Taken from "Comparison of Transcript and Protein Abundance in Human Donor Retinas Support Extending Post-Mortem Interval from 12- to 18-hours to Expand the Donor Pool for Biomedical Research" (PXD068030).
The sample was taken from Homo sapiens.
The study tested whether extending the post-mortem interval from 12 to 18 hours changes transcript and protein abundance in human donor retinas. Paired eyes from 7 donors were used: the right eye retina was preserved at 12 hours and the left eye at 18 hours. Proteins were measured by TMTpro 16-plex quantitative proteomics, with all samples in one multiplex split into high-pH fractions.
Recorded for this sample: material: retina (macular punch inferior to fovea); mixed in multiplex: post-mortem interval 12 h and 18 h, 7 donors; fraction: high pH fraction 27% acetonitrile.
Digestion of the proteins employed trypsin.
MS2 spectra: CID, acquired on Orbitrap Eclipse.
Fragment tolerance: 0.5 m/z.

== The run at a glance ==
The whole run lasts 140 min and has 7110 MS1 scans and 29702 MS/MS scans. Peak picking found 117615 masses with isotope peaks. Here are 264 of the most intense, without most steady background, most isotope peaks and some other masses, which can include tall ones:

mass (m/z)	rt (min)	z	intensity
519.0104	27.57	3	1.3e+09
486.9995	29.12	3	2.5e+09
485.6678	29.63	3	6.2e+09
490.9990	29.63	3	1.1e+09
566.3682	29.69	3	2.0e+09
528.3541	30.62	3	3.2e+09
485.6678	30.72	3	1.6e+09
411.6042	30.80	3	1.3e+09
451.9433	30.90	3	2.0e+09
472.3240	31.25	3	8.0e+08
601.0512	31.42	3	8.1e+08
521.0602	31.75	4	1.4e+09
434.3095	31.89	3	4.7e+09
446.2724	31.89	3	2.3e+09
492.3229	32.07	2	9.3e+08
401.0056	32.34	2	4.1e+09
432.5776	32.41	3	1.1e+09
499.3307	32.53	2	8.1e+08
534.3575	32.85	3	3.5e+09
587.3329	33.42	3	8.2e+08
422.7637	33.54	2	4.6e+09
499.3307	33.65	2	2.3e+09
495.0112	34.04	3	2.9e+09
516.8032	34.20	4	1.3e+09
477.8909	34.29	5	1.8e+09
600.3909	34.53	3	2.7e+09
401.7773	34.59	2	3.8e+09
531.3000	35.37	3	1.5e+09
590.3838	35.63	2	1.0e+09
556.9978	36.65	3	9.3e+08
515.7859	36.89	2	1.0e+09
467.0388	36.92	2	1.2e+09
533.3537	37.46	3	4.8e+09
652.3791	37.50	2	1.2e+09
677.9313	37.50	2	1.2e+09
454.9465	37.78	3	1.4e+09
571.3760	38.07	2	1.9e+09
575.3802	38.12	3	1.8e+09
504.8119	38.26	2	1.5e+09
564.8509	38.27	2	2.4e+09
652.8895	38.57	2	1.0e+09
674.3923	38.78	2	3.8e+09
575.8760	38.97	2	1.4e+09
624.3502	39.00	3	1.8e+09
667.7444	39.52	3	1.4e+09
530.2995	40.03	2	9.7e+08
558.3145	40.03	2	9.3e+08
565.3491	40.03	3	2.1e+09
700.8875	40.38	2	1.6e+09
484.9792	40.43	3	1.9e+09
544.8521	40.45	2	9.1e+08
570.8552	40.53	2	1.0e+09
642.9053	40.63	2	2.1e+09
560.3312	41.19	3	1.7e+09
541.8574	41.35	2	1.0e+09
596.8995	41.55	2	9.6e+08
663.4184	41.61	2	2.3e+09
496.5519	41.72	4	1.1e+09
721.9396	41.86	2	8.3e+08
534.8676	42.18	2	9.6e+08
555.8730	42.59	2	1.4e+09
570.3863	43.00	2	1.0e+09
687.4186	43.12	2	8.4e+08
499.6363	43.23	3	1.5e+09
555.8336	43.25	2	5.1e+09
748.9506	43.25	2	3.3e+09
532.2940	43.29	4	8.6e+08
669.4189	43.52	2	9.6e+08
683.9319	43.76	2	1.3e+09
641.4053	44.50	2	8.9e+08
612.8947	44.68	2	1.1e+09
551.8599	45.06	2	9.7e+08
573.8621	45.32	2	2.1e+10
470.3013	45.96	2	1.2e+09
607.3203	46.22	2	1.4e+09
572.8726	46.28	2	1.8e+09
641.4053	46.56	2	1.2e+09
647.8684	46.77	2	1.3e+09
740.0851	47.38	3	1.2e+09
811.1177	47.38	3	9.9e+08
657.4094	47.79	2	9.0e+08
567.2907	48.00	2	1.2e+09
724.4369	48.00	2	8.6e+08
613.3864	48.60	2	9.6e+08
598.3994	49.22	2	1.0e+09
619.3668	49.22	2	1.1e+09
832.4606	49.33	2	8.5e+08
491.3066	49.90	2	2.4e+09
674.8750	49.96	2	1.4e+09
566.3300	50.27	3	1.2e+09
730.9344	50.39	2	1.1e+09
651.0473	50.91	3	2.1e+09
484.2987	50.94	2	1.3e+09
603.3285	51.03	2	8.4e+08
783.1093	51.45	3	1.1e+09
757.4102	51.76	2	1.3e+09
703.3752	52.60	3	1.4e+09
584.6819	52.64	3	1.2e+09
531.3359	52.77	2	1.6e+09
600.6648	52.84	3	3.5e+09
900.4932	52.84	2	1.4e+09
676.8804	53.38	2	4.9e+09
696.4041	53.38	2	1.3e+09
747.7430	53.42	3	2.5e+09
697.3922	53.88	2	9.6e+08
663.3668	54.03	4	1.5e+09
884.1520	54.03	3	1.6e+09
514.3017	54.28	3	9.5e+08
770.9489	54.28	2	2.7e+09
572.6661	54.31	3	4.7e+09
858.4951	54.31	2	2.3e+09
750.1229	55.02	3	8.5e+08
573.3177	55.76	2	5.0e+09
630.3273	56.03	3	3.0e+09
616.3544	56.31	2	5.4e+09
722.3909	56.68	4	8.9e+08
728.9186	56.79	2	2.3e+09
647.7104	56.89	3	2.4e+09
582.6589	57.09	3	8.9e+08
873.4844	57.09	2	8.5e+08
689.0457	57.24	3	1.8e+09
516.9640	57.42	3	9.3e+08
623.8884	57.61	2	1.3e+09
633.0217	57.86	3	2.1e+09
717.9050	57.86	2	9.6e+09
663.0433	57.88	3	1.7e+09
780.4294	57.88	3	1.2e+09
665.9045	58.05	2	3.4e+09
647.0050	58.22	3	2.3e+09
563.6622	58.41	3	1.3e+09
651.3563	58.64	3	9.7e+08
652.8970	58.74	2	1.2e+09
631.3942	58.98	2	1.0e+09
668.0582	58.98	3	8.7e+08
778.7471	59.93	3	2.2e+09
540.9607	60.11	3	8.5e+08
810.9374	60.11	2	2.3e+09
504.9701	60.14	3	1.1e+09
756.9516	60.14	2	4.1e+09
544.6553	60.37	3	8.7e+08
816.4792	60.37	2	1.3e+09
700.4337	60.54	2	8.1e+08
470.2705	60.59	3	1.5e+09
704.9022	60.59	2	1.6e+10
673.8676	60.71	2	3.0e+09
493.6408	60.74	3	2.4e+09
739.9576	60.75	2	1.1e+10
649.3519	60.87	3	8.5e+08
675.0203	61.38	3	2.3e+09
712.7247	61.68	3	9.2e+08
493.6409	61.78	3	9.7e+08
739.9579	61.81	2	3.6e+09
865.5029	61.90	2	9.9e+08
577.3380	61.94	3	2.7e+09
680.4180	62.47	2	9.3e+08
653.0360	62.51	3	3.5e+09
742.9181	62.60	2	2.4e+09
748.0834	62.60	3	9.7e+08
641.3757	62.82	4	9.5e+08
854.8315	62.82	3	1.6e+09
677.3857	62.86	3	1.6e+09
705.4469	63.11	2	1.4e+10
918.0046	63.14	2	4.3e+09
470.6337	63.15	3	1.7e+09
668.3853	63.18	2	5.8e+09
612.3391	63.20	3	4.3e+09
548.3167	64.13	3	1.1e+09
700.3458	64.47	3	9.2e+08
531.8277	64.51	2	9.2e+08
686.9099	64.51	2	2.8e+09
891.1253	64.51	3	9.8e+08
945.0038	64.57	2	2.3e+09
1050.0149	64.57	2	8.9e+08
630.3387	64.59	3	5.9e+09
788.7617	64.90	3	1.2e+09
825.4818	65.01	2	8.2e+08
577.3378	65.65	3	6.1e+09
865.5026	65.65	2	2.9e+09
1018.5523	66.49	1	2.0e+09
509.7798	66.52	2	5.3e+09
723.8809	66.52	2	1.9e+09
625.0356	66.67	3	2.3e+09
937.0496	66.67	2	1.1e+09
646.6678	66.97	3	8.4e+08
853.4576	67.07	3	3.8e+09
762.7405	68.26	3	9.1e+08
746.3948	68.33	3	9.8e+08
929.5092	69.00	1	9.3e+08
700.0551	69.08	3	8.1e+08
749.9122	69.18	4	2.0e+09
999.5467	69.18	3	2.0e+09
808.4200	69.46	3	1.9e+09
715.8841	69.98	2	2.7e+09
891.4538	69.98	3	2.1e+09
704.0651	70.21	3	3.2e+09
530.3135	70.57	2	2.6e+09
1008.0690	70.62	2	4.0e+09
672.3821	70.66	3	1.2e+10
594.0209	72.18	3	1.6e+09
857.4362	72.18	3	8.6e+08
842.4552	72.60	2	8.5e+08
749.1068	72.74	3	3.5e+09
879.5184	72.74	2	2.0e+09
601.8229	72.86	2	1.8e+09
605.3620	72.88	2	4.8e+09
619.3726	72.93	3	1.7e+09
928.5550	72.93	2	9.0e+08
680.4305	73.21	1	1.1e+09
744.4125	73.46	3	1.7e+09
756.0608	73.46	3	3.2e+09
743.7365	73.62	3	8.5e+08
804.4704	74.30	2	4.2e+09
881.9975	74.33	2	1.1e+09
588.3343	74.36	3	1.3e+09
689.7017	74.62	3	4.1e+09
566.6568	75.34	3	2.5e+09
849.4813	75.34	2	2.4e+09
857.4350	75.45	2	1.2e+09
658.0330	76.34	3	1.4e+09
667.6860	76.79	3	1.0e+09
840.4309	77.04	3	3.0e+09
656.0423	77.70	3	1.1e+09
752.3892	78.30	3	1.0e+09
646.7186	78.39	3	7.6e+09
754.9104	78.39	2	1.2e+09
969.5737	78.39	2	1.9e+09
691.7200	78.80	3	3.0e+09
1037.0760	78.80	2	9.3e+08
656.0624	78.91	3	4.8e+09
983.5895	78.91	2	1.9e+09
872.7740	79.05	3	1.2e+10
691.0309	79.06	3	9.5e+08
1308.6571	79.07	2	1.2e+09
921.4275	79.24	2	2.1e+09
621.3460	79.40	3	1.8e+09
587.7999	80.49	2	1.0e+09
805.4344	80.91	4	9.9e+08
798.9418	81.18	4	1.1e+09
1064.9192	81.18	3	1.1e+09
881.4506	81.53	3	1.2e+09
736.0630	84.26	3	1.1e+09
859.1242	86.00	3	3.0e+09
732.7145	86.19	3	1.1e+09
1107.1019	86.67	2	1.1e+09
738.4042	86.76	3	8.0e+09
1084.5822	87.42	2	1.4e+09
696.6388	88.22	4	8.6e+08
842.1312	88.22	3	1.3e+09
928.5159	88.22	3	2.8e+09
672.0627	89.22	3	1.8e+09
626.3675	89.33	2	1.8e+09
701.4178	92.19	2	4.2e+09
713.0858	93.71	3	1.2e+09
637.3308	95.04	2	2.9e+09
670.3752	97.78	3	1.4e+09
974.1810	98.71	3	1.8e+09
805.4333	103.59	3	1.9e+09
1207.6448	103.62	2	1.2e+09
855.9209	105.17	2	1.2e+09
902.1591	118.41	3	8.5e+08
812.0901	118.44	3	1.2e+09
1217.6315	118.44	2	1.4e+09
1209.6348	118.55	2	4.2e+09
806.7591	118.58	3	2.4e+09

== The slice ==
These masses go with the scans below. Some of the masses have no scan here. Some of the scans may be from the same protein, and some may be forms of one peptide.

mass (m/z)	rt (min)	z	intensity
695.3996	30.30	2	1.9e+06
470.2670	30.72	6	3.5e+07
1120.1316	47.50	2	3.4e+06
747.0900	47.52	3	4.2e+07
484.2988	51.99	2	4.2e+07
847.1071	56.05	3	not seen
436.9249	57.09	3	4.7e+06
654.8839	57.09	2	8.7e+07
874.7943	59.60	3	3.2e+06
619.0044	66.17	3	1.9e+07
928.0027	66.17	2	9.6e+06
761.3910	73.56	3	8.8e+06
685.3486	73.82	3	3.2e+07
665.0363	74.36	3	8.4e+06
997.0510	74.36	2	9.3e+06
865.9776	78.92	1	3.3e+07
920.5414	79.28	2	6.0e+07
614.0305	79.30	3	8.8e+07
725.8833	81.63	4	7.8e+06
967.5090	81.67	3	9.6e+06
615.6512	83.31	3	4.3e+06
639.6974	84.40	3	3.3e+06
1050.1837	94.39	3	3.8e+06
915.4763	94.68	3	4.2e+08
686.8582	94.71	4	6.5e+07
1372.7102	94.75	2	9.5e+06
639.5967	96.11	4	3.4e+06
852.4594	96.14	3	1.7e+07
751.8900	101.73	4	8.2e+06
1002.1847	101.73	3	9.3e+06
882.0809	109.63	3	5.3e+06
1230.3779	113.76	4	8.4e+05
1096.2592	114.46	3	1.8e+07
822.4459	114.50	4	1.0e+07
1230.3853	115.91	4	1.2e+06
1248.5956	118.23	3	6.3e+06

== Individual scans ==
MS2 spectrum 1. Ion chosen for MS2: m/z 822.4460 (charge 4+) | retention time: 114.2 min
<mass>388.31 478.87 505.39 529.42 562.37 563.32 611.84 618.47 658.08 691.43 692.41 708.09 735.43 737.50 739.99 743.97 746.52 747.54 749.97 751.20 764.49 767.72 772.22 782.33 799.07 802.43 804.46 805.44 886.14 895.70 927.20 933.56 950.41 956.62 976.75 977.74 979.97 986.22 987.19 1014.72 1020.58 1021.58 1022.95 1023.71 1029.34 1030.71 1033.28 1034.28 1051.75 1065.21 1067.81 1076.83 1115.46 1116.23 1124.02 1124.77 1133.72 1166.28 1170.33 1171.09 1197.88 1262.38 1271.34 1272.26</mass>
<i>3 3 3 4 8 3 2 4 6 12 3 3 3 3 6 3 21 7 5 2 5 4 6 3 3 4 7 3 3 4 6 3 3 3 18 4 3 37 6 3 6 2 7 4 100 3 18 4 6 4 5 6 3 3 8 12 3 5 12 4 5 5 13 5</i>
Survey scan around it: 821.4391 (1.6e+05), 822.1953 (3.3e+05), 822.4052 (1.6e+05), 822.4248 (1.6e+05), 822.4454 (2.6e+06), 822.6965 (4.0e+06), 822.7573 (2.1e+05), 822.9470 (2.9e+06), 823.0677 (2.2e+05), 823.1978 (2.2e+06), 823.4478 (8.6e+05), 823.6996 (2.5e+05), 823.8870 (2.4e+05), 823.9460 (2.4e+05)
Peptide call: [TMTpro]-LSIQPLTQEEFDFVLSLEEK[TMTpro]EPS [fairly high]
Annotation:
ion	m/z
b2	505.39
b3	618.47
b4	746.52
b4 13C	747.54
y4	764.49
b6	956.62
b14 2+	976.75
b15 2+	1033.28
y15 2+	1051.75
b17-H2O 2+	1124.02
y17 2+	1166.28
y19 2+	1271.34

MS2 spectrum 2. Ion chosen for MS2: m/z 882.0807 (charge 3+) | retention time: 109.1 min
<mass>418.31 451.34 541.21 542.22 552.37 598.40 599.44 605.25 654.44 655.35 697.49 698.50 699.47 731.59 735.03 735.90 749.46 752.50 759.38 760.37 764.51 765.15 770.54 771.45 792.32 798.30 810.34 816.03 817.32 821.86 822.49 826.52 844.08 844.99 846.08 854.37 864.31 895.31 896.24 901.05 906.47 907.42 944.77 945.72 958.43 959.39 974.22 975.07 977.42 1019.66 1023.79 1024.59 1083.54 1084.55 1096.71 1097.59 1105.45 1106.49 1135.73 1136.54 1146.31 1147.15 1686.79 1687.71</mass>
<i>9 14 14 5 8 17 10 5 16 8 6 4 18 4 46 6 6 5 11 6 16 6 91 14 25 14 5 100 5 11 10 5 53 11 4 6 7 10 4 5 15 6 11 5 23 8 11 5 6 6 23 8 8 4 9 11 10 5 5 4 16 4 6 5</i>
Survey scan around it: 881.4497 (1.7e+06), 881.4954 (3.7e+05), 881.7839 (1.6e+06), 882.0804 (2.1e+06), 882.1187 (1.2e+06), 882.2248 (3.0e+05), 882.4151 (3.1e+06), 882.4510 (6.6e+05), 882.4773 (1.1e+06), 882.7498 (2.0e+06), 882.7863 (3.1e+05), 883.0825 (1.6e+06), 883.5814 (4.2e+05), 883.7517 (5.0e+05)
Peptide call: [TMTpro]-IPDDMSFSEAAAFPM[Oxidation]NFVTAY [low]; else [TMTpro]-IPDDMSFSEAAAFP[Oxidation]MNFVTAY [very low]
Localization is not certain.
Annotation, assuming the first:
ion	m/z
b1	418.31
b10 2+	699.47
b11 2+	735.03
b12 2+	770.54
b13 2+	844.08
y8	958.43
y8 13C	959.39
b17 2+	1096.71
y9	1105.45
y9 13C	1106.49
b18 2+	1146.31
b13	1686.79
b13 13C	1687.71

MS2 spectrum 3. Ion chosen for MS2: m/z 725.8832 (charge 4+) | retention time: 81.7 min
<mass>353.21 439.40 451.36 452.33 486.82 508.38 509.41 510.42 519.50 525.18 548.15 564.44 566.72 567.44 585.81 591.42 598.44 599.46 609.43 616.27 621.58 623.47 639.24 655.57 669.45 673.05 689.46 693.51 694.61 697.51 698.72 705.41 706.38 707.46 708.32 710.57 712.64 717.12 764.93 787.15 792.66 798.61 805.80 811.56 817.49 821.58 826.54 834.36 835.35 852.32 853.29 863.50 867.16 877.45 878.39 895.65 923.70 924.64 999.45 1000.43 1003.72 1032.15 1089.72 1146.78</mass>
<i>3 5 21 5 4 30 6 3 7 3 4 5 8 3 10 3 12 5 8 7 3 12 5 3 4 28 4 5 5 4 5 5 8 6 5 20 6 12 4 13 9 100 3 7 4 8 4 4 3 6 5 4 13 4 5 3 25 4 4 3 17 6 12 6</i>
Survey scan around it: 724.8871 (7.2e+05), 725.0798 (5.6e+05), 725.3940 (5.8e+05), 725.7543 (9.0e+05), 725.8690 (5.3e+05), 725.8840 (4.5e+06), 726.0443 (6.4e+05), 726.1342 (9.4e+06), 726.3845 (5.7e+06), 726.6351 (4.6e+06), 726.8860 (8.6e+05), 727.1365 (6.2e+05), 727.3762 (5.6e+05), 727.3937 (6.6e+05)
Peptide call: [TMTpro]-RISAEGVDIVLDC[Carbamidomethyl]LC[Carbamidomethyl]GDNTGK[TMTpro] [high]
Annotation:
ion	m/z
y1	451.36
y1 13C	452.33
y2	508.38
b8 2+	566.72
y3-H2O	591.42
y3	609.43
b9 2+	623.47
b10 2+	673.05
y4-H2O	705.41
y4-NH3	706.38
b12 2+	787.15
b19 3+	798.61
y5-NH3	821.58
b13 2+	867.16
y6	895.65
b14 2+	923.70
b15 2+	1003.72
b16 2+	1032.15
b17 2+	1089.72
b18 2+	1146.78

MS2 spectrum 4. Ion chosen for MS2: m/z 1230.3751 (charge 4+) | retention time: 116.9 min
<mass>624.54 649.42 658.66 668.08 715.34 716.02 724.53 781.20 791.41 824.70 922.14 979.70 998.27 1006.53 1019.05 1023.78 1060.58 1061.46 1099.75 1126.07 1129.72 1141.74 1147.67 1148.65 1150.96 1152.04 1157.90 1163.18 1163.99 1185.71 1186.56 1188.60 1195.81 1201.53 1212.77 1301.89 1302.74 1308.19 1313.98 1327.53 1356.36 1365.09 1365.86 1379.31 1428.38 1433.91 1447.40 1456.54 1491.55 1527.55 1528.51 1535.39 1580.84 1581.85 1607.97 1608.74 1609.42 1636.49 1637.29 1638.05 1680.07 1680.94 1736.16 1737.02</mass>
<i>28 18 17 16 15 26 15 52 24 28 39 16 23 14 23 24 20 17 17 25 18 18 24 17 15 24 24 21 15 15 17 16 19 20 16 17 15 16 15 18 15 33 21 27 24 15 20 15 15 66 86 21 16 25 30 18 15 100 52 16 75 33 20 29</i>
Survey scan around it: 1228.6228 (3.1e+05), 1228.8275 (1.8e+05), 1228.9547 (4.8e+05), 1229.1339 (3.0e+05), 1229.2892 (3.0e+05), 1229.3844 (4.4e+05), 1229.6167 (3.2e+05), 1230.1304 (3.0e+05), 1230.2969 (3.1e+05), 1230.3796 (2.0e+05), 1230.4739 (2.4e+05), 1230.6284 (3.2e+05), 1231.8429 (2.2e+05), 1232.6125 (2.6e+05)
Peptide call: [TMTpro]-GSLSVEEQLSLISGC[Carbamidomethyl]PNIQEAVEGAMHIQ[Deamidated]EC[Carbamidomethyl]VPEDLELK[TMTpro] [very low]; else [TMTpro]-GSLSVEEQLSLISGC[Carbamidomethyl]PNIQEAVEGAMHIQEC[Carbamidomethyl]VPEDLELK[TMTpro] as its M+1 isotope [very low]; else [TMTpro]-GSLSVEEQLSLISGC[Carbamidomethyl]PN[Deamidated]IQEAVEGAMHIQEC[Carbamidomethyl]VPEDLELK[TMTpro] [very low]
Annotation, assuming the first:
ion	m/z
b4	649.42
b12 2+	781.20
b7	1006.53
y24 3+	1019.05
y14 2+	1023.78
y7-H2O	1129.72
y7	1147.67
y7 13C	1148.65
y17 2+ or y28-H2O 3+	1152.04
y29 3+	1195.81
y20 2+	1301.89
b25-H2O 2+	1428.38
y24 2+	1527.55
y25 2+	1607.97
y26 2+	1636.49
y27 2+	1680.07

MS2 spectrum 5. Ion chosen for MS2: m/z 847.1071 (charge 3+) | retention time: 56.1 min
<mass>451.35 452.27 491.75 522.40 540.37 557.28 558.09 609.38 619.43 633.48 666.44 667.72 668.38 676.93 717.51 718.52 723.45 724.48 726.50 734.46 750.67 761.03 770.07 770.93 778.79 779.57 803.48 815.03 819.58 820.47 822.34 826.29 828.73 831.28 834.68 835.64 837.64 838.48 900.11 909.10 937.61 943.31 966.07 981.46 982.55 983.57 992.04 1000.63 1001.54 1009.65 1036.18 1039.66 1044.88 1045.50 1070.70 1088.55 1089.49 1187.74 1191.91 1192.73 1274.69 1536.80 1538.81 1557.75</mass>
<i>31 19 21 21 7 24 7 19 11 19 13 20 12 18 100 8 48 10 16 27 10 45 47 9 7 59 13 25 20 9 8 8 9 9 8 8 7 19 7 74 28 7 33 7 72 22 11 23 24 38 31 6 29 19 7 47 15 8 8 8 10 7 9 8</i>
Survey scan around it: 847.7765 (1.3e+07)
Peptide call: [TMTpro]-HDPSLQPWSVSYDGGSAK[TMTpro] [high]
Annotation:
ion	m/z
y1	451.35
b6 2+	491.75
y2	522.40
b2	557.28
b2 13C	558.09
y3	609.38
b8 2+	633.48
y4	666.44
b9 2+	676.93
b10-H2O 2+	717.51
y5	723.45
y5 13C	724.48
b10 2+	726.50
b11-H2O 2+	761.03
b11 2+	770.07
y12 2+	779.57
y6	838.48
b13 2+	909.10
b14 2+	937.61
y15 2+	943.31
b15 2+	966.07
b6	982.55
y16 2+	992.04
b16-H2O 2+	1000.63
y7	1001.54
b16 2+	1009.65
b17-H2O 2+	1036.18
b17 2+	1044.88
y8-H2O	1070.70
y8	1088.55
y8 13C	1089.49
y9	1187.74
y10	1274.69
b11	1538.81
y12	1557.75

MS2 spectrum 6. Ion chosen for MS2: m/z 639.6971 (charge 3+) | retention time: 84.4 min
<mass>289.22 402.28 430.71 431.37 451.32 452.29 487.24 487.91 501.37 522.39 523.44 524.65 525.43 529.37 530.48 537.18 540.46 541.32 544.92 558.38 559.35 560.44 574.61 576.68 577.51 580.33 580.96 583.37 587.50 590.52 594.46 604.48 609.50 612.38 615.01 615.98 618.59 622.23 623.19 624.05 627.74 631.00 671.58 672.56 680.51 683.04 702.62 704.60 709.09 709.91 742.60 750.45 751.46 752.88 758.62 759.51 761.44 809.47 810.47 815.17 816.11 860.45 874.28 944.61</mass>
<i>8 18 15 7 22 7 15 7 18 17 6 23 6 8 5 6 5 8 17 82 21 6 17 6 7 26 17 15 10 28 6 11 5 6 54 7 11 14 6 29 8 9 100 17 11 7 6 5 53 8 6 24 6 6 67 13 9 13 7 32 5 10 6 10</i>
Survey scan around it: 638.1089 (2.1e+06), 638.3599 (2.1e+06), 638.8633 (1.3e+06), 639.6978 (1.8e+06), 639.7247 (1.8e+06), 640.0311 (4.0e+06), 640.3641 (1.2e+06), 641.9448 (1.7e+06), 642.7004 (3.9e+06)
Peptide call: [TMTpro]-DPPFVLDASLGVINR [high]
Annotation:
ion	m/z
y2	289.22
y3	402.28
y4	501.37
y10 2+	529.37
y5-H2O	540.46
y5-NH3	541.32
b7 2+	544.92
y5	558.38
y5 13C	559.35
b8 2+	580.33
b9-H2O 2+	615.01
b9 2+	624.05
y6 or b10-H2O 2+	671.58
b10 2+	680.51
b11 2+	709.09
b12 2+ or y7	758.62
b4	761.44
b13 2+	815.17
b5	860.45
y9	944.61

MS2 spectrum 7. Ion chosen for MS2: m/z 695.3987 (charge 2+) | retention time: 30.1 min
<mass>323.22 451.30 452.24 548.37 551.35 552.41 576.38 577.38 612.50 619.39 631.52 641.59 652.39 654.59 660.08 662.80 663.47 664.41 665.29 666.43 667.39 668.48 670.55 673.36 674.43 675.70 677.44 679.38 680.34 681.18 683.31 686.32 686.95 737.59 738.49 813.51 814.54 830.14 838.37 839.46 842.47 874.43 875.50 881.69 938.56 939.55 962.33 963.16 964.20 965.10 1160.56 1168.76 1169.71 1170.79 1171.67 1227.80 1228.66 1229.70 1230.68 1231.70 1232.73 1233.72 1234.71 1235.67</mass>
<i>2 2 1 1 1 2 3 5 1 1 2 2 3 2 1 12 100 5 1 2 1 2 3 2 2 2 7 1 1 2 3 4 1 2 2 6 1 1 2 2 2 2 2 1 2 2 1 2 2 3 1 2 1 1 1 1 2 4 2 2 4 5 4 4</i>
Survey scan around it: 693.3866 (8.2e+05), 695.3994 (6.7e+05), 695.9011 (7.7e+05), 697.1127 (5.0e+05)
Peptide call: [TMTpro]-M[Oxidation]VTGETK[TMTpro] [high]
Annotation:
ion	m/z
y1	451.30
y2	552.41
b3	652.39
y3-H2O	663.47
p-H2O 2+	686.32
y4	738.49
b5	838.37
y5	839.46
y6	938.56

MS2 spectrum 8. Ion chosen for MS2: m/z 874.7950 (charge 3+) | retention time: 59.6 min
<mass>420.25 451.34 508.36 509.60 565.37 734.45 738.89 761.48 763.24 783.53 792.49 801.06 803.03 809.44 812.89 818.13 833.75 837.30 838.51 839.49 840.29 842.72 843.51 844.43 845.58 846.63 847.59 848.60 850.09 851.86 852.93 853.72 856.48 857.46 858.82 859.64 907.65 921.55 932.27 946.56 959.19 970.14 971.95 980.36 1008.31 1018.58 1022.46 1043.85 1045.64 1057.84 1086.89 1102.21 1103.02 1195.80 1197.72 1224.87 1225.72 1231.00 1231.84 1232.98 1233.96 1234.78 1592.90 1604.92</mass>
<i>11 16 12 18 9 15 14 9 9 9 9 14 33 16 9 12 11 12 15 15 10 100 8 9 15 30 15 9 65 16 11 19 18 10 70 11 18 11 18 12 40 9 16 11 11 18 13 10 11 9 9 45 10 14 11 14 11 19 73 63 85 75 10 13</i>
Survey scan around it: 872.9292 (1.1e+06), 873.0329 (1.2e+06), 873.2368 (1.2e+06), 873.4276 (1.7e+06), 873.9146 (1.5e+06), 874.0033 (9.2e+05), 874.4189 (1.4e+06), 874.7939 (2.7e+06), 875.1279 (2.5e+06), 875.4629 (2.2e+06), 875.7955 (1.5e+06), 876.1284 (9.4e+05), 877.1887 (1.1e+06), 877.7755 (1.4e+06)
Peptide call: [TMTpro]-DLFEGRPPMEQPPC[Carbamidomethyl]GVGK[TMTpro] [high]
Annotation:
ion	m/z
b1	420.25
y1	451.34
y2	508.36
b10 2+	738.89
y12 2+	801.06
b11 2+	803.03
b4	809.44
a5	838.51
b12-H2O 2+	842.72
b12 2+	851.86
y14 2+	907.65
y6	921.55
y15 2+	971.95
b14 2+	980.36
y7	1018.58
b6	1022.46
y16 2+	1045.64
b17 2+	1086.89
y17 2+	1102.21
b11	1604.92

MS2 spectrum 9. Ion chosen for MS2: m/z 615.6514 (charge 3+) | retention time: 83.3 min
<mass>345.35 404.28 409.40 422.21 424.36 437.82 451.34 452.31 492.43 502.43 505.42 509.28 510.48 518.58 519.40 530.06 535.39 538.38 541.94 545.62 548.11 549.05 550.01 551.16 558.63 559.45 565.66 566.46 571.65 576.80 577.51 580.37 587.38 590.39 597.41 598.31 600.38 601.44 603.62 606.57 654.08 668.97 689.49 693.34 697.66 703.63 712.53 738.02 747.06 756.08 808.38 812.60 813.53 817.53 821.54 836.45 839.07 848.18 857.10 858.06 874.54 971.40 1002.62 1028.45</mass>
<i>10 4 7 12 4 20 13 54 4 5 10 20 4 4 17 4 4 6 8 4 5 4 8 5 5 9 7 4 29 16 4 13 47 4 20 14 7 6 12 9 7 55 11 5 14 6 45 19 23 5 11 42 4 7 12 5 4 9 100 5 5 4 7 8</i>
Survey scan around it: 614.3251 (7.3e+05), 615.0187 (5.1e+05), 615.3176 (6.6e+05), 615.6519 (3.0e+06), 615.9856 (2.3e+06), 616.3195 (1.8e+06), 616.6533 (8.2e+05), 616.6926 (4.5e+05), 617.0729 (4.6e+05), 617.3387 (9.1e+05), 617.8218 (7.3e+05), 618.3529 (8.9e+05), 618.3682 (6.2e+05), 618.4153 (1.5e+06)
Peptide call: [TMTpro]-VTIAQGYDALSSMAN [high]
Annotation:
ion	m/z
b1	404.28
y4	422.21
b6 2+	437.82
b2	505.42
y5	509.28
b7 2+	519.40
b8 2+	576.80
a3	590.39
b10 2+	668.97
b4	689.49
y7	693.34
b11 2+	712.53
b12-H2O 2+	747.06
b12 2+	756.08
y8	808.38
b13-H2O 2+	812.60
b5	817.53
b13 2+	821.54
b14-H2O 2+	848.18
b14 2+	857.10
b6	874.54
y9	971.40
y10	1028.45

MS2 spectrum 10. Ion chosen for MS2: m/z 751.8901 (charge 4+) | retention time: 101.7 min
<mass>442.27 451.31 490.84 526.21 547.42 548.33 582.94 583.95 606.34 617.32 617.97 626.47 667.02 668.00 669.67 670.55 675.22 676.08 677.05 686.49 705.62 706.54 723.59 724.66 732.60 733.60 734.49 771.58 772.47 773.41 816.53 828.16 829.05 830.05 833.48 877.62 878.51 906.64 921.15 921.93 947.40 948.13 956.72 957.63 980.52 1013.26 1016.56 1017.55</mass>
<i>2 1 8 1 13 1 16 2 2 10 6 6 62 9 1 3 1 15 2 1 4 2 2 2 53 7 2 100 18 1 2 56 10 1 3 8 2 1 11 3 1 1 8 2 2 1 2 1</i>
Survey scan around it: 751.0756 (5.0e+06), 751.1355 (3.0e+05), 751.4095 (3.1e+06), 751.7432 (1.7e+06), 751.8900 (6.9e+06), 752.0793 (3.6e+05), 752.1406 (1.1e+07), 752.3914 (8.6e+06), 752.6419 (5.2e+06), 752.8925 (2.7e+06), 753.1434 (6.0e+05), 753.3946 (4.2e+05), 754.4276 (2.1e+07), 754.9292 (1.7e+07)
Peptide call: [TMTpro]-DADVQFLASVLPPDTDPAFFEHLR [fairly high]
Annotation:
ion	m/z
b6 2+	490.84
b7 2+	547.42
b8 2+	582.94
b9 2+	626.47
y18 3+ or b10 2+	676.08
b4	705.62
b4 13C	706.54
b11 2+	732.60
y13 2+	771.58
y14 2+	828.16
b5	833.48
y15 2+	877.62
y16 2+	921.15
y17 2+	956.72
y8	1016.56
y8 13C	1017.55

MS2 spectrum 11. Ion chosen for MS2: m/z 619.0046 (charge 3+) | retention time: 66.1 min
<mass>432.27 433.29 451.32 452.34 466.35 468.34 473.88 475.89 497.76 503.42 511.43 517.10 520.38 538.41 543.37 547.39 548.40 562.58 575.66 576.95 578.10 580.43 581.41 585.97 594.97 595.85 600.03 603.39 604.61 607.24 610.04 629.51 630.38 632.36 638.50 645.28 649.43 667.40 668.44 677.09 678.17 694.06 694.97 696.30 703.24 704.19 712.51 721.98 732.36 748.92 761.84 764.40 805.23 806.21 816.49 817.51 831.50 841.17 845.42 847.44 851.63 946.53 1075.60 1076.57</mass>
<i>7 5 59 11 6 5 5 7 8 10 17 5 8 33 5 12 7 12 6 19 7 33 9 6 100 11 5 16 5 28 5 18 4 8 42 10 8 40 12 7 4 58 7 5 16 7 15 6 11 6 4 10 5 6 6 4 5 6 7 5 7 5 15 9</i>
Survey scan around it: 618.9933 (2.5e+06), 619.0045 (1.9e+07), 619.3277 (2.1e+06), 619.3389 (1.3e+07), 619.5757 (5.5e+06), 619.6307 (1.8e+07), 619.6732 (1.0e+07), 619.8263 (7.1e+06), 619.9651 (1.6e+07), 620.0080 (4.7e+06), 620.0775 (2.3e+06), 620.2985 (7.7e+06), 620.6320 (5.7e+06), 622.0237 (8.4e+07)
Peptide call: [TMTpro]-YYSLDELSEK[TMTpro] [high]
Annotation:
ion	m/z
y1	451.32
y1 13C	452.34
b1	468.34
b6 2+	538.41
y2	580.43
y2 13C	581.41
b7 2+	594.97
a2	603.39
b8-H2O 2+	629.51
b8 2+	638.50
y3-H2O	649.43
y3	667.40
y3 13C	668.44
b9-H2O 2+ or y9 2+	694.06
b9 2+	703.24
b4	831.50
b5	946.53
b6	1075.60
b6 13C	1076.57

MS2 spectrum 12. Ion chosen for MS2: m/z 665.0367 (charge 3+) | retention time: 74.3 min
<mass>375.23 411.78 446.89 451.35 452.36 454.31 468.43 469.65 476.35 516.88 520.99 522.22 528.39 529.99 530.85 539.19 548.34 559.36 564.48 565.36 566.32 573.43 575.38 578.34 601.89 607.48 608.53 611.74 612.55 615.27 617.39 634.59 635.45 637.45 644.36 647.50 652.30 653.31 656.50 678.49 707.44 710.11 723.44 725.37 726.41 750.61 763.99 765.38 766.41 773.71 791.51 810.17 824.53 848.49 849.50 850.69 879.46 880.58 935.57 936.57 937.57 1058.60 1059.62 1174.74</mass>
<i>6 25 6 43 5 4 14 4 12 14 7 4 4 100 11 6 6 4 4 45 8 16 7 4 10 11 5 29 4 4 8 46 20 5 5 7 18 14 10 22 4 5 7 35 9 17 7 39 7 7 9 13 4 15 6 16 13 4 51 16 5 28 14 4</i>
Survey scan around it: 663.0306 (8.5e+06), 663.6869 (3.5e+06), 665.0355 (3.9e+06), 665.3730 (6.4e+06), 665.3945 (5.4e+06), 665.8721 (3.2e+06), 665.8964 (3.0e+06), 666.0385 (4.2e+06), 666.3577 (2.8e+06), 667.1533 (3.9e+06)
Peptide call: [TMTpro]-DGTFPLPIGESVTVTR [high]
Annotation:
ion	m/z
y3	375.23
b5 2+	411.78
b6 2+	468.43
y4	476.35
b7 2+	516.88
y10 2+	529.99
b8-H2O 2+	564.48
b8 2+	573.43
y5	575.38
b3	578.34
b9 2+	601.89
y12 2+	634.59
y6-H2O	644.36
b4-H2O	707.44
b4	725.37
b4 13C	726.41
b12-H2O 2+ or y14-NH3 2+	750.61
y7	791.51
b13 2+	810.17
y8	848.49
y8 13C	849.50
b14-H2O 2+	850.69
b6	935.57
b6 13C	936.57
y10	1058.60
y10 13C	1059.62

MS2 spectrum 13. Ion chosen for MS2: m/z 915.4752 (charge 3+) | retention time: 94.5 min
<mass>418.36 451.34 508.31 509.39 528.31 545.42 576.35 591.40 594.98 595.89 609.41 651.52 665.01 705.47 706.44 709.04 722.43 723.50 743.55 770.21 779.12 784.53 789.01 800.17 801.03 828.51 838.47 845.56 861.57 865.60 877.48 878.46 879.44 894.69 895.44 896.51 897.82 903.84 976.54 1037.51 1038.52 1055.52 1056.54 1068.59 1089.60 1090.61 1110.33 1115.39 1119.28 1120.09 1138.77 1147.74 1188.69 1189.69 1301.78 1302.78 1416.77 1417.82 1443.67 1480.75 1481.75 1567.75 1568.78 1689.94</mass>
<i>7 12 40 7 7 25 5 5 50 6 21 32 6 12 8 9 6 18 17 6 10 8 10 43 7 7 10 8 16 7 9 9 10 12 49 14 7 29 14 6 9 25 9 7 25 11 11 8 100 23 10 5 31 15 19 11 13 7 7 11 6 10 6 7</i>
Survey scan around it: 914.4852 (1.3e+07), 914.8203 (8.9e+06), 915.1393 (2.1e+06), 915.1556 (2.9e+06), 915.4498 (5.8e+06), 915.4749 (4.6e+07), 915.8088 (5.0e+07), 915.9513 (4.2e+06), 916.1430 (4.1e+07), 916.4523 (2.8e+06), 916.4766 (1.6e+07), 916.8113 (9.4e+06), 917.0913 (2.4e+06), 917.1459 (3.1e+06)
Against scan 3, the neutral mass is about 156.10 Da lighter. Recurring here: scan 3's y1, y2, y3 and y6. Moved by the same mass, divided by the ion's charge: that scan's b9 2+ to 545.42 (b8 2+ here), b10 2+ to 594.98 (b9 2+ here), b12 2+ to 709.04 (b11 2+ here), b13 2+ to 789.01 (b12 2+ here), b14 2+ to 845.56 (b13 2+ here).
Peptide call: [TMTpro]-ISAEGVDIVLDC[Carbamidomethyl]LC[Carbamidomethyl]GDNTGK[TMTpro] [high]
Annotation:
ion	m/z
b1	418.36
y1	451.34
y2	508.31
y2 13C	509.39
y7 2+	528.31
b8 2+	545.42
b3	576.35
y3-H2O	591.40
b9 2+	594.98
y3	609.41
b10 2+	651.52
y9 2+	665.01
b4	705.47
b11 2+	709.04
y10 2+	722.43
y4	723.50
y11 2+	779.12
b12 2+	789.01
y12 2+	828.51
y5	838.47
b13 2+	845.56
b6	861.57
y6-H2O	877.48
y6-NH3	878.46
y6	895.44
y6 13C	896.51
b7	976.54
y7-H2O	1037.51
y7-NH3	1038.52
y7	1055.52
y7 13C	1056.54
b17 2+	1068.59
b8	1089.60
b8 13C	1090.61
b18-H2O 2+	1110.33
b18 2+	1119.28
b19-H2O 2+	1138.77
b19 2+	1147.74
b9	1188.69
b9 13C	1189.69
b10	1301.78
b10 13C	1302.78
b11	1416.77
b11 13C	1417.82
y10	1443.67
b13	1689.94

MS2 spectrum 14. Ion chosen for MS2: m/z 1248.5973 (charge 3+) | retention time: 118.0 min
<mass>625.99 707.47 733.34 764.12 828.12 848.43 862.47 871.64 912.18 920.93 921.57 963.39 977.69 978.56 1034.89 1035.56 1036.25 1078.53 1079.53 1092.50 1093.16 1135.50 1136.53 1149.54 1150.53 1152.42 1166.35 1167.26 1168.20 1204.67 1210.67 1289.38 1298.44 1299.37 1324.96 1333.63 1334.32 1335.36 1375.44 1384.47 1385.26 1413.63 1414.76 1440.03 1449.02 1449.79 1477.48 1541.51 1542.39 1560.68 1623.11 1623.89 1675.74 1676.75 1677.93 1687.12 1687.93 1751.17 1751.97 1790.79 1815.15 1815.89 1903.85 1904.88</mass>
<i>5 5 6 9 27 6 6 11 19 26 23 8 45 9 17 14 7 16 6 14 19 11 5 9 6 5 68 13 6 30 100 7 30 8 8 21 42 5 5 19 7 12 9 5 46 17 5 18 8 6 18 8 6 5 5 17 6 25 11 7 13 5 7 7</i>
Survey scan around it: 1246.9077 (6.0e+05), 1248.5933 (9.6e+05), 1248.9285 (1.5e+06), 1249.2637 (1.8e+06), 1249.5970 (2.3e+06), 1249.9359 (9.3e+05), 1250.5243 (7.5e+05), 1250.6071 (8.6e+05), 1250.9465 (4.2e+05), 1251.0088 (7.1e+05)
Peptide call: [TMTpro]-AEERPTFDYLQSVLDDFYTATEGQYQQQP [high]
Annotation:
ion	m/z
b8 2+	625.99
b9 2+	707.47
b10 2+	764.12
b11 2+	828.12
y7	848.43
b12 2+	871.64
b13 2+	920.93
b14 2+	977.69
b15 2+	1034.89
y9	1078.53
y9 13C	1079.53
b16 2+	1092.50
b7	1135.50
b7 13C	1136.53
y10	1149.54
y10 13C	1150.53
b17 2+	1166.35
b19 2+	1298.44
b20 2+	1333.63
b21 2+	1384.47
y12 or b9	1413.63
b22 2+	1449.02
b23 2+	1477.48
b24 2+	1541.51
y13	1560.68
b25 2+	1623.11
y14	1675.74
y14 13C	1676.75
b26 2+	1687.12
b27 2+	1751.17
y15	1790.79
b28 2+	1815.15
y16	1903.85
y16 13C	1904.88

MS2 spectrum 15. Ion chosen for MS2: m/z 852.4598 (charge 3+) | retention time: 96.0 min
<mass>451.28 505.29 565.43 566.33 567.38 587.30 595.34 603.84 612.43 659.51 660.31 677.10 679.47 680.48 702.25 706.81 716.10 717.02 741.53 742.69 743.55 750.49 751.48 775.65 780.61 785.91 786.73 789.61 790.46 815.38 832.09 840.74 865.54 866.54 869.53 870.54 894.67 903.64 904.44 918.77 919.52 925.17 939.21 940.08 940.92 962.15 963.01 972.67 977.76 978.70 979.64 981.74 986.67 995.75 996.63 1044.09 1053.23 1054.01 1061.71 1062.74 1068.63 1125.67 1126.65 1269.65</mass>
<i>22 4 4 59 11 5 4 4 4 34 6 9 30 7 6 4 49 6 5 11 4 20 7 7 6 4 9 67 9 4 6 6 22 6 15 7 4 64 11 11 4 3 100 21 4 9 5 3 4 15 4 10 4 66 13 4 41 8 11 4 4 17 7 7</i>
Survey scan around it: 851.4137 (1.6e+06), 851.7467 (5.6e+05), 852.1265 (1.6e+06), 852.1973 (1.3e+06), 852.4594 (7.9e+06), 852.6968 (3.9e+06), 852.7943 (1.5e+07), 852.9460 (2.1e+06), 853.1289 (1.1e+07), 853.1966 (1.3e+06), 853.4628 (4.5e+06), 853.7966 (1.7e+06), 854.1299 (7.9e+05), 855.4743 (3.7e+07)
Peptide call: [TMTpro]-IGHEN[Deamidated]GEFQIFLDALDK[TMTpro] [fairly high]
Annotation:
ion	m/z
y1	451.28
y2	566.33
y2 13C	567.38
b3	612.43
b9 2+	659.51
y3	679.47
y3 13C	680.48
b10 2+	716.10
b4	741.53
y4	750.49
y4 13C	751.48
b11 2+	789.61
y5	865.54
y5 13C	866.54
b13 2+	903.64
b14 2+	939.21
y14 2+	972.67
y6	978.70
y6 13C	979.64
b15 2+	995.75
b16-H2O 2+	1044.09
b16 2+	1053.23
y7	1125.67
y7 13C	1126.65

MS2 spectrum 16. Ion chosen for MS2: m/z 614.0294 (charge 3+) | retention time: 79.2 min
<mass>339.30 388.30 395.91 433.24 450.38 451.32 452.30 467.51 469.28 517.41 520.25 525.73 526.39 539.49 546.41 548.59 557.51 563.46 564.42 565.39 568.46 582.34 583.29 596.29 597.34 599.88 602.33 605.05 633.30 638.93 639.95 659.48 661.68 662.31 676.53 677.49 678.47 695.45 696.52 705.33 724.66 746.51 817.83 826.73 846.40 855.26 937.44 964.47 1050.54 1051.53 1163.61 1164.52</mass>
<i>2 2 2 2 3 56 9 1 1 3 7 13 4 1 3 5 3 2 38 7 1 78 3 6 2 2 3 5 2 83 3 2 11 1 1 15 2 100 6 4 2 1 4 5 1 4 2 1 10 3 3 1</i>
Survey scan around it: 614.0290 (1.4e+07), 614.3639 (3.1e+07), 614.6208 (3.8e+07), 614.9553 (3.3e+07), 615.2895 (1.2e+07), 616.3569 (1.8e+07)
Peptide call: [TMTpro]-IC[Carbamidomethyl]DDELILIK[TMTpro] [fairly high]; else [TMTpro]-MLEEEILNLK[TMTpro] [very low]
Different peptides fit this precursor.
Annotation, assuming the first:
ion	m/z
y1	451.32
b6 2+	525.73
y2-H2O	546.41
y2	564.42
y2 13C	565.39
b7 2+	582.34
b8 2+	638.93
y3	677.49
y3 13C	678.47
b9 2+	695.45
b5	937.44
b6	1050.54
b6 13C	1051.53
b7	1163.61
b7 13C	1164.52

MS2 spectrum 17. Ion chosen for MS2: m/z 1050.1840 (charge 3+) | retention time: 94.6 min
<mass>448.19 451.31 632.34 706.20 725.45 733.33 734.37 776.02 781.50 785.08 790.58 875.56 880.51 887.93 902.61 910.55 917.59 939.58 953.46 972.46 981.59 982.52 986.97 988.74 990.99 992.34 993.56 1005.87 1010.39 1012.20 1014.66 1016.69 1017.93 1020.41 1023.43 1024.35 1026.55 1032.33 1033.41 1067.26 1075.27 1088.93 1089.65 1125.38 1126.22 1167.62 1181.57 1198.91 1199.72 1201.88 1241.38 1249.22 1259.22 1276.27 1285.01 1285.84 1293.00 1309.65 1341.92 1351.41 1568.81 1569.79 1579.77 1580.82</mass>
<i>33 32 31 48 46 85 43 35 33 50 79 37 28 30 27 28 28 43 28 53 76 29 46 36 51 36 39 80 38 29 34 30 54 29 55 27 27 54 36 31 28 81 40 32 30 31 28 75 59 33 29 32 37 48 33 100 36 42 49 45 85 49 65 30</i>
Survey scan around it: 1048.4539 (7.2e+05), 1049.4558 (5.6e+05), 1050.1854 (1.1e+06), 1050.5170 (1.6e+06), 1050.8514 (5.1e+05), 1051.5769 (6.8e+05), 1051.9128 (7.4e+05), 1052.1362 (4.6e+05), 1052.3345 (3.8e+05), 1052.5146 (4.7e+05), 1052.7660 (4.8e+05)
Peptide call: [TMTpro]-EM[Oxidation]QMIDLQTGTPWESVTFTALGTDR as its M+1 isotope [low]; else [TMTpro]-EMQM[Oxidation]IDLQTGTPWESVTFTALGTDR as its M+1 isotope [very low]
Localization is not certain.
Annotation, assuming the first:
ion	m/z
y4	448.19
y6	632.34
y7	733.33
y7 13C	734.37
y14 2+	790.58
y8	880.51
b13-H2O 2+	917.59
b5	953.46
y9	981.59
y9 13C	982.52
b14 2+	990.99
b16-H2O 2+	1075.27
y11	1167.62
b7	1181.57
b8	1309.65
b21-H2O 2+	1341.92
b11	1568.81
b11 13C	1569.79
y14	1579.77
y14 13C	1580.82

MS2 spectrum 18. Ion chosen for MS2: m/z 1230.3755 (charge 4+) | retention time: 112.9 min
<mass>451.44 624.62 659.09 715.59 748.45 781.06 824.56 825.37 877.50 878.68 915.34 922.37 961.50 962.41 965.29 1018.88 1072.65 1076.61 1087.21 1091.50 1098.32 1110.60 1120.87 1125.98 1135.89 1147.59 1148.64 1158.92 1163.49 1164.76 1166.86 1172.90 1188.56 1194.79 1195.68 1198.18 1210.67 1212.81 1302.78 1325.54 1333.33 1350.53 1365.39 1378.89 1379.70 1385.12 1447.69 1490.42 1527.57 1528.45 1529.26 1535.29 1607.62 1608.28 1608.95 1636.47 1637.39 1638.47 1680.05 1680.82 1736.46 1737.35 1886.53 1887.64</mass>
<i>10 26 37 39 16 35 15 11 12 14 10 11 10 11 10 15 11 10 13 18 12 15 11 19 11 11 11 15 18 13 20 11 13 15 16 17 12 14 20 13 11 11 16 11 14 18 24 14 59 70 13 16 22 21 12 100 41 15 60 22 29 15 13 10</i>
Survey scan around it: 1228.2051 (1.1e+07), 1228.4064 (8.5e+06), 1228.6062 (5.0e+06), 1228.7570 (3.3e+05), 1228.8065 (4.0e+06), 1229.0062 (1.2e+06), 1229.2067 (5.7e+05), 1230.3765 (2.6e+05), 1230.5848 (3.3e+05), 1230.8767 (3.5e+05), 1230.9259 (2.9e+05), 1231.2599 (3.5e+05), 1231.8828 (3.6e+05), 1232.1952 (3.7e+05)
Peptide call: [TMTpro]-GSLSVEEQLSLISGC[Carbamidomethyl]PN[Deamidated]IQEAVEGAMHIQEC[Carbamidomethyl]VPEDLELK[TMTpro] [low]; else [TMTpro]-GSLSVEEQLSLISGC[Carbamidomethyl]PNIQEAVEGAMHIQEC[Carbamidomethyl]VPEDLELK[TMTpro] as its M+1 isotope [very low]; else [TMTpro]-GSLSVEEQLSLISGC[Carbamidomethyl]PNIQEAVEGAMHIQ[Deamidated]EC[Carbamidomethyl]VPEDLELK[TMTpro] [very low]; else [TMTpro]-GSLSVEEQLSLISGC[Carbamidomethyl]PNIQ[Deamidated]EAVEGAMHIQEC[Carbamidomethyl]VPEDLELK[TMTpro] [very low]
Annotation, assuming the first:
ion	m/z
y1	451.44
b5	748.45
b12 2+	781.06
b6	877.50
y16 2+	1087.21
y26 3+	1091.50
y7	1147.59
y29 3+	1195.68
y21 2+	1365.39
b11	1447.69
y24 2+	1527.57
y25 2+	1607.62
y26 2+	1636.47
y27 2+	1680.05
y28 2+	1736.46
b32 2+	1886.53

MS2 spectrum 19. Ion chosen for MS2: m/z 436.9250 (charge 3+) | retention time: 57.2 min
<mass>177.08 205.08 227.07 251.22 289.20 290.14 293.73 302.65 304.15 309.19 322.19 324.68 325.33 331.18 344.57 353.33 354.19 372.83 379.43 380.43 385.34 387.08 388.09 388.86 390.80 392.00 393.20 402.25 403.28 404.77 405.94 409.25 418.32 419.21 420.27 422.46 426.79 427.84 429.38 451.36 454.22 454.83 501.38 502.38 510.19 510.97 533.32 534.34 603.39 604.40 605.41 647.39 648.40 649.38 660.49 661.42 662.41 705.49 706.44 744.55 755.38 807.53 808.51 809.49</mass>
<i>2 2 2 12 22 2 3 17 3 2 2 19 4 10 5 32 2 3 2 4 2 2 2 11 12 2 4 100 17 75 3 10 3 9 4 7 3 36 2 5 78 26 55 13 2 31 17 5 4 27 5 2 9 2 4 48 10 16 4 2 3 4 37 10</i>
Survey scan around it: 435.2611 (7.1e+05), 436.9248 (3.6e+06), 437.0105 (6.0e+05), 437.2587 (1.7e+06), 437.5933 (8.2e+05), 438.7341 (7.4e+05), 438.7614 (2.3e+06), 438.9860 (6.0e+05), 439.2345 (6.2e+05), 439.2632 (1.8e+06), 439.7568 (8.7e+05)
Peptide call: [TMTpro]-EVAGFVLNR [high]
Annotation:
ion	m/z
y4 2+	251.22
y2	289.20
y5 2+	324.68
b4 2+	331.18
y6 2+	353.33
y3-NH3	385.34
y7 2+	388.86
y3	402.25
y3 13C	403.28
b5 2+	404.77
b6 2+	454.22
y4	501.38
y4 13C	502.38
b7 2+	510.97
b2	533.32
b2 13C	534.34
b3	604.40
b3 13C	605.41
y5	648.40
y5 13C	649.38
b4	661.42
b4 13C	662.41
y6	705.49
y6 13C	706.44
b5	808.51
b5 13C	809.49

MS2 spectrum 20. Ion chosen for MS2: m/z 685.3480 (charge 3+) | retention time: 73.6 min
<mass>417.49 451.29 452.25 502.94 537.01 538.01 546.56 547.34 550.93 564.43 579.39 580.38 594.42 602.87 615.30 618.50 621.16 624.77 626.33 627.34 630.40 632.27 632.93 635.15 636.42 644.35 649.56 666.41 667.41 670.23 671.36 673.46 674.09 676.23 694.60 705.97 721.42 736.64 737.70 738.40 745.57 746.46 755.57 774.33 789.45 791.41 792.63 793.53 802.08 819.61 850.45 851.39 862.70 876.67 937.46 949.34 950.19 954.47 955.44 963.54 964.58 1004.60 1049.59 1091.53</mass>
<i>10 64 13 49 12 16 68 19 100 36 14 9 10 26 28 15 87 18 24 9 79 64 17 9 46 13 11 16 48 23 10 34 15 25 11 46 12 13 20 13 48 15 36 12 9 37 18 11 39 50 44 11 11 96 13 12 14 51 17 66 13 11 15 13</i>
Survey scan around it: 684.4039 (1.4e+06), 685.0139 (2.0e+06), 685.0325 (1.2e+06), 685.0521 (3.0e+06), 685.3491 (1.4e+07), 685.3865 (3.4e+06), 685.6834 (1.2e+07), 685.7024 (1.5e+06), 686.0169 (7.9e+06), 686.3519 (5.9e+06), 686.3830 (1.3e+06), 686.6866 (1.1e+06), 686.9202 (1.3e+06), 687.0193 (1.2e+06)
Peptide call: [TMTpro]-VTSEELHYFVQNHF [high]
Annotation:
ion	m/z
y8 2+	546.56
b7 2+	550.93
a3	564.43
y9 2+	602.87
y5-H2O	626.33
y5-H2O 13C	627.34
b13 3+	630.40
b8 2+	632.27
y5	644.35
y10 2+	667.41
b9 2+	705.97
b4	721.42
b10 2+	755.57
y6-NH3	774.33
y6	791.41
b11 2+	819.61
b5	850.45
b5 13C	851.39
b12 2+	876.67
y7	954.47
y7 13C	955.44
b6	963.54
b6 13C	964.58
y8	1091.53

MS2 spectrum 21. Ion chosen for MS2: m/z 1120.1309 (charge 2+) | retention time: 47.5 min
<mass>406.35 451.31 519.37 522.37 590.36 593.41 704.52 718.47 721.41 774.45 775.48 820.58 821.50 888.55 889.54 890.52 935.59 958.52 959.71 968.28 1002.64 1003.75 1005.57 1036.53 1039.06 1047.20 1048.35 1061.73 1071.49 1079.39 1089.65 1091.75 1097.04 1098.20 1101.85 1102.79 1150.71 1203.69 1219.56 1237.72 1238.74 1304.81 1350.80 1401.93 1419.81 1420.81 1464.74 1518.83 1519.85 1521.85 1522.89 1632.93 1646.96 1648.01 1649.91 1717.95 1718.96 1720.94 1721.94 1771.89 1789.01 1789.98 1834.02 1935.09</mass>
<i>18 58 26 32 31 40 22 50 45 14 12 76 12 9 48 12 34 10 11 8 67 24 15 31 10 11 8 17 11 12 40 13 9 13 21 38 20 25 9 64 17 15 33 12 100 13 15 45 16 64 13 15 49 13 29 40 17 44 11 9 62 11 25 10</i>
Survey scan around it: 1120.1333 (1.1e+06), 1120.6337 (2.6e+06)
Peptide call: [TMTpro]-TIAQGNLSNTDVQAAK[TMTpro] [high]
Annotation:
ion	m/z
b1	406.35
y1	451.31
b2	519.37
y2	522.37
b3	590.36
y3	593.41
y4-NH3	704.52
b4	718.47
y4	721.41
b5	775.48
y5	820.58
y5 13C	821.50
b6	889.54
b6 13C	890.52
y6	935.59
b7	1002.64
b7 13C	1003.75
y7	1036.53
b8	1089.65
y8	1150.71
b9	1203.69
y9	1237.72
y9 13C	1238.74
b10	1304.81
y10	1350.80
b11	1419.81
b11 13C	1420.81
y11	1464.74
b12	1518.83
b12 13C	1519.85
y12	1521.85
y12 13C	1522.89
y13-NH3	1632.93
b13	1646.96
b13 13C	1648.01
y13	1649.91
b14	1717.95
b14 13C	1718.96
y14	1720.94
y14 13C	1721.94
b15-NH3	1771.89
b15	1789.01
b15 13C	1789.98
y15	1834.02

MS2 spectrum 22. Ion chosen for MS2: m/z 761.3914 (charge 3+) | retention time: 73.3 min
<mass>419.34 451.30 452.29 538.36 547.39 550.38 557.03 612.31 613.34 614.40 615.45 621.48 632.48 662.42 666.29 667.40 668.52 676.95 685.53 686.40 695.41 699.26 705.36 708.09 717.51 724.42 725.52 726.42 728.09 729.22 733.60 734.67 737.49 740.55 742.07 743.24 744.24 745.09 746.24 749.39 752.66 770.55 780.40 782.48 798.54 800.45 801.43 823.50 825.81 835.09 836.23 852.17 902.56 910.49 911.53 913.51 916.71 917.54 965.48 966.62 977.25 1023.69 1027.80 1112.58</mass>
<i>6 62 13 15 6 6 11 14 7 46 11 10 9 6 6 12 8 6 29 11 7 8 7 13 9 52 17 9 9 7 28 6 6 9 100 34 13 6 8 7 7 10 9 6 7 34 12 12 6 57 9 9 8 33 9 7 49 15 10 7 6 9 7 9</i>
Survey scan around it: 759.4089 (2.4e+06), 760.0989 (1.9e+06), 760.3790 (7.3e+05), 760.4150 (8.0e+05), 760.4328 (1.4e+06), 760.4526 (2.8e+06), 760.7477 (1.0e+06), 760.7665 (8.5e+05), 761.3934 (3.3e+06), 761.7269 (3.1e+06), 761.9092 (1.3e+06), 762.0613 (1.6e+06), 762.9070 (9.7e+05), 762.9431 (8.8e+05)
Peptide call: unidentified

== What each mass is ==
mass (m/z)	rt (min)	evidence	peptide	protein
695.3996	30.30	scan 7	[TMTpro]-M[Oxidation]VTGETK[TMTpro]	VAT1L
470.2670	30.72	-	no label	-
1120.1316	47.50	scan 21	[TMTpro]-TIAQGNLSNTDVQAAK[TMTpro]	UQCRC2
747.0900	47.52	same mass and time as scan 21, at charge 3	[TMTpro]-TIAQGNLSNTDVQAAK[TMTpro]	UQCRC2
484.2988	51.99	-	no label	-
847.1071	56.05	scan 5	[TMTpro]-HDPSLQPWSVSYDGGSAK[TMTpro]	CA3
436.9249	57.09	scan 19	[TMTpro]-EVAGFVLNR	CRYL1
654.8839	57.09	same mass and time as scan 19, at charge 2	[TMTpro]-EVAGFVLNR	CRYL1
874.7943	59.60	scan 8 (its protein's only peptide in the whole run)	[TMTpro]-DLFEGRPPMEQPPC[Carbamidomethyl]GVGK[TMTpro]	TCEAL1 (rests on one peptide)
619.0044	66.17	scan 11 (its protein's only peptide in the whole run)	[TMTpro]-YYSLDELSEK[TMTpro]	CPPED1 (rests on one peptide)
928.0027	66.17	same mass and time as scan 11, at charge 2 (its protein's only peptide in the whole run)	[TMTpro]-YYSLDELSEK[TMTpro]	CPPED1 (rests on one peptide)
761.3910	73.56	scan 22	no label	-
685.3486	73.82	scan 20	[TMTpro]-VTSEELHYFVQNHF	UQCRC2
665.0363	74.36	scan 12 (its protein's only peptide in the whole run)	[TMTpro]-DGTFPLPIGESVTVTR	ICAM1 (rests on one peptide)
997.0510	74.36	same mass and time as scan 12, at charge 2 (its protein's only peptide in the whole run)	[TMTpro]-DGTFPLPIGESVTVTR	ICAM1 (rests on one peptide)
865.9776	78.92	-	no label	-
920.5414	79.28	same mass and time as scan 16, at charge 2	[TMTpro]-IC[Carbamidomethyl]DDELILIK[TMTpro]	-
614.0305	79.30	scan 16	[TMTpro]-IC[Carbamidomethyl]DDELILIK[TMTpro]	-
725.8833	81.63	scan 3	[TMTpro]-RISAEGVDIVLDC[Carbamidomethyl]LC[Carbamidomethyl]GDNTGK[TMTpro]	VAT1L
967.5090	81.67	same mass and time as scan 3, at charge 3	[TMTpro]-RISAEGVDIVLDC[Carbamidomethyl]LC[Carbamidomethyl]GDNTGK[TMTpro]	VAT1L
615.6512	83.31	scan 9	[TMTpro]-VTIAQGYDALSSMAN	NNT
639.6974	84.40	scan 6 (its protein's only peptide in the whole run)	[TMTpro]-DPPFVLDASLGVINR	MTMR2 (rests on one peptide)
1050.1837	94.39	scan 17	[TMTpro]-EM[Oxidation]QMIDLQTGTPWESVTFTALGTDR as its M+1 isotope (site uncertain)	BCS1L
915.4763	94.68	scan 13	[TMTpro]-ISAEGVDIVLDC[Carbamidomethyl]LC[Carbamidomethyl]GDNTGK[TMTpro]	VAT1L
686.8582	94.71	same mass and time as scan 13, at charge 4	[TMTpro]-ISAEGVDIVLDC[Carbamidomethyl]LC[Carbamidomethyl]GDNTGK[TMTpro]	VAT1L
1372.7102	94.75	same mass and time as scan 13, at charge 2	[TMTpro]-ISAEGVDIVLDC[Carbamidomethyl]LC[Carbamidomethyl]GDNTGK[TMTpro]	VAT1L
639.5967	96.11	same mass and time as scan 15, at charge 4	[TMTpro]-IGHEN[Deamidated]GEFQIFLDALDK[TMTpro]	CA3
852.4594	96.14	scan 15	[TMTpro]-IGHEN[Deamidated]GEFQIFLDALDK[TMTpro]	CA3
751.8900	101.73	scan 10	[TMTpro]-DADVQFLASVLPPDTDPAFFEHLR	NAPRT
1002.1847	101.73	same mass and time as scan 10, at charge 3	[TMTpro]-DADVQFLASVLPPDTDPAFFEHLR	NAPRT
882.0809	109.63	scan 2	[TMTpro]-IPDDMSFSEAAAFPM[Oxidation]NFVTAY (uncertain)	VAT1L, if the peptide is right
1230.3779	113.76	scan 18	[TMTpro]-GSLSVEEQLSLISGC[Carbamidomethyl]PN[Deamidated]IQEAVEGAMHIQEC[Carbamidomethyl]VPEDLELK[TMTpro] (modification uncertain)	CRYL1
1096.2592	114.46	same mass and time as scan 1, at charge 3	[TMTpro]-LSIQPLTQEEFDFVLSLEEK[TMTpro]EPS	THYN1
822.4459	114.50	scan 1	[TMTpro]-LSIQPLTQEEFDFVLSLEEK[TMTpro]EPS	THYN1
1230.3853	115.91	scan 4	[TMTpro]-GSLSVEEQLSLISGC[Carbamidomethyl]PNIQEAVEGAMHIQ[Deamidated]EC[Carbamidomethyl]VPEDLELK[TMTpro] (only a guess)	CRYL1, if the peptide is right
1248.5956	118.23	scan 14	[TMTpro]-AEERPTFDYLQSVLDDFYTATEGQYQQQP	LYN

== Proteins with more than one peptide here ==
- Scans 3, 7 and 13: 3 peptides of Synaptic vesicle membrane protein VAT-1 homolog-like (VAT1L, Q9HCJ6). These scans cover residues 241-261 and 280-286 of its 419 residues. Scan 2 may belong here too.
- Scans 5 and 15: 2 peptides of Carbonic anhydrase 3 (CA3, P07451). These scans cover residues 40-57 and 149-165 of its 260 residues.
- Scans 18 and 19: 2 peptides of Lambda-crystallin homolog (CRYL1, Q9Y2S2). These scans cover residues 64-102 and 189-197 of its 319 residues. Scan 4 may belong here too.
- Scans 20 and 21: 2 peptides of Cytochrome b-c1 complex subunit 2, mitochondrial (UQCRC2, P22695). These scans cover residues 200-213 and 360-375 of its 453 residues.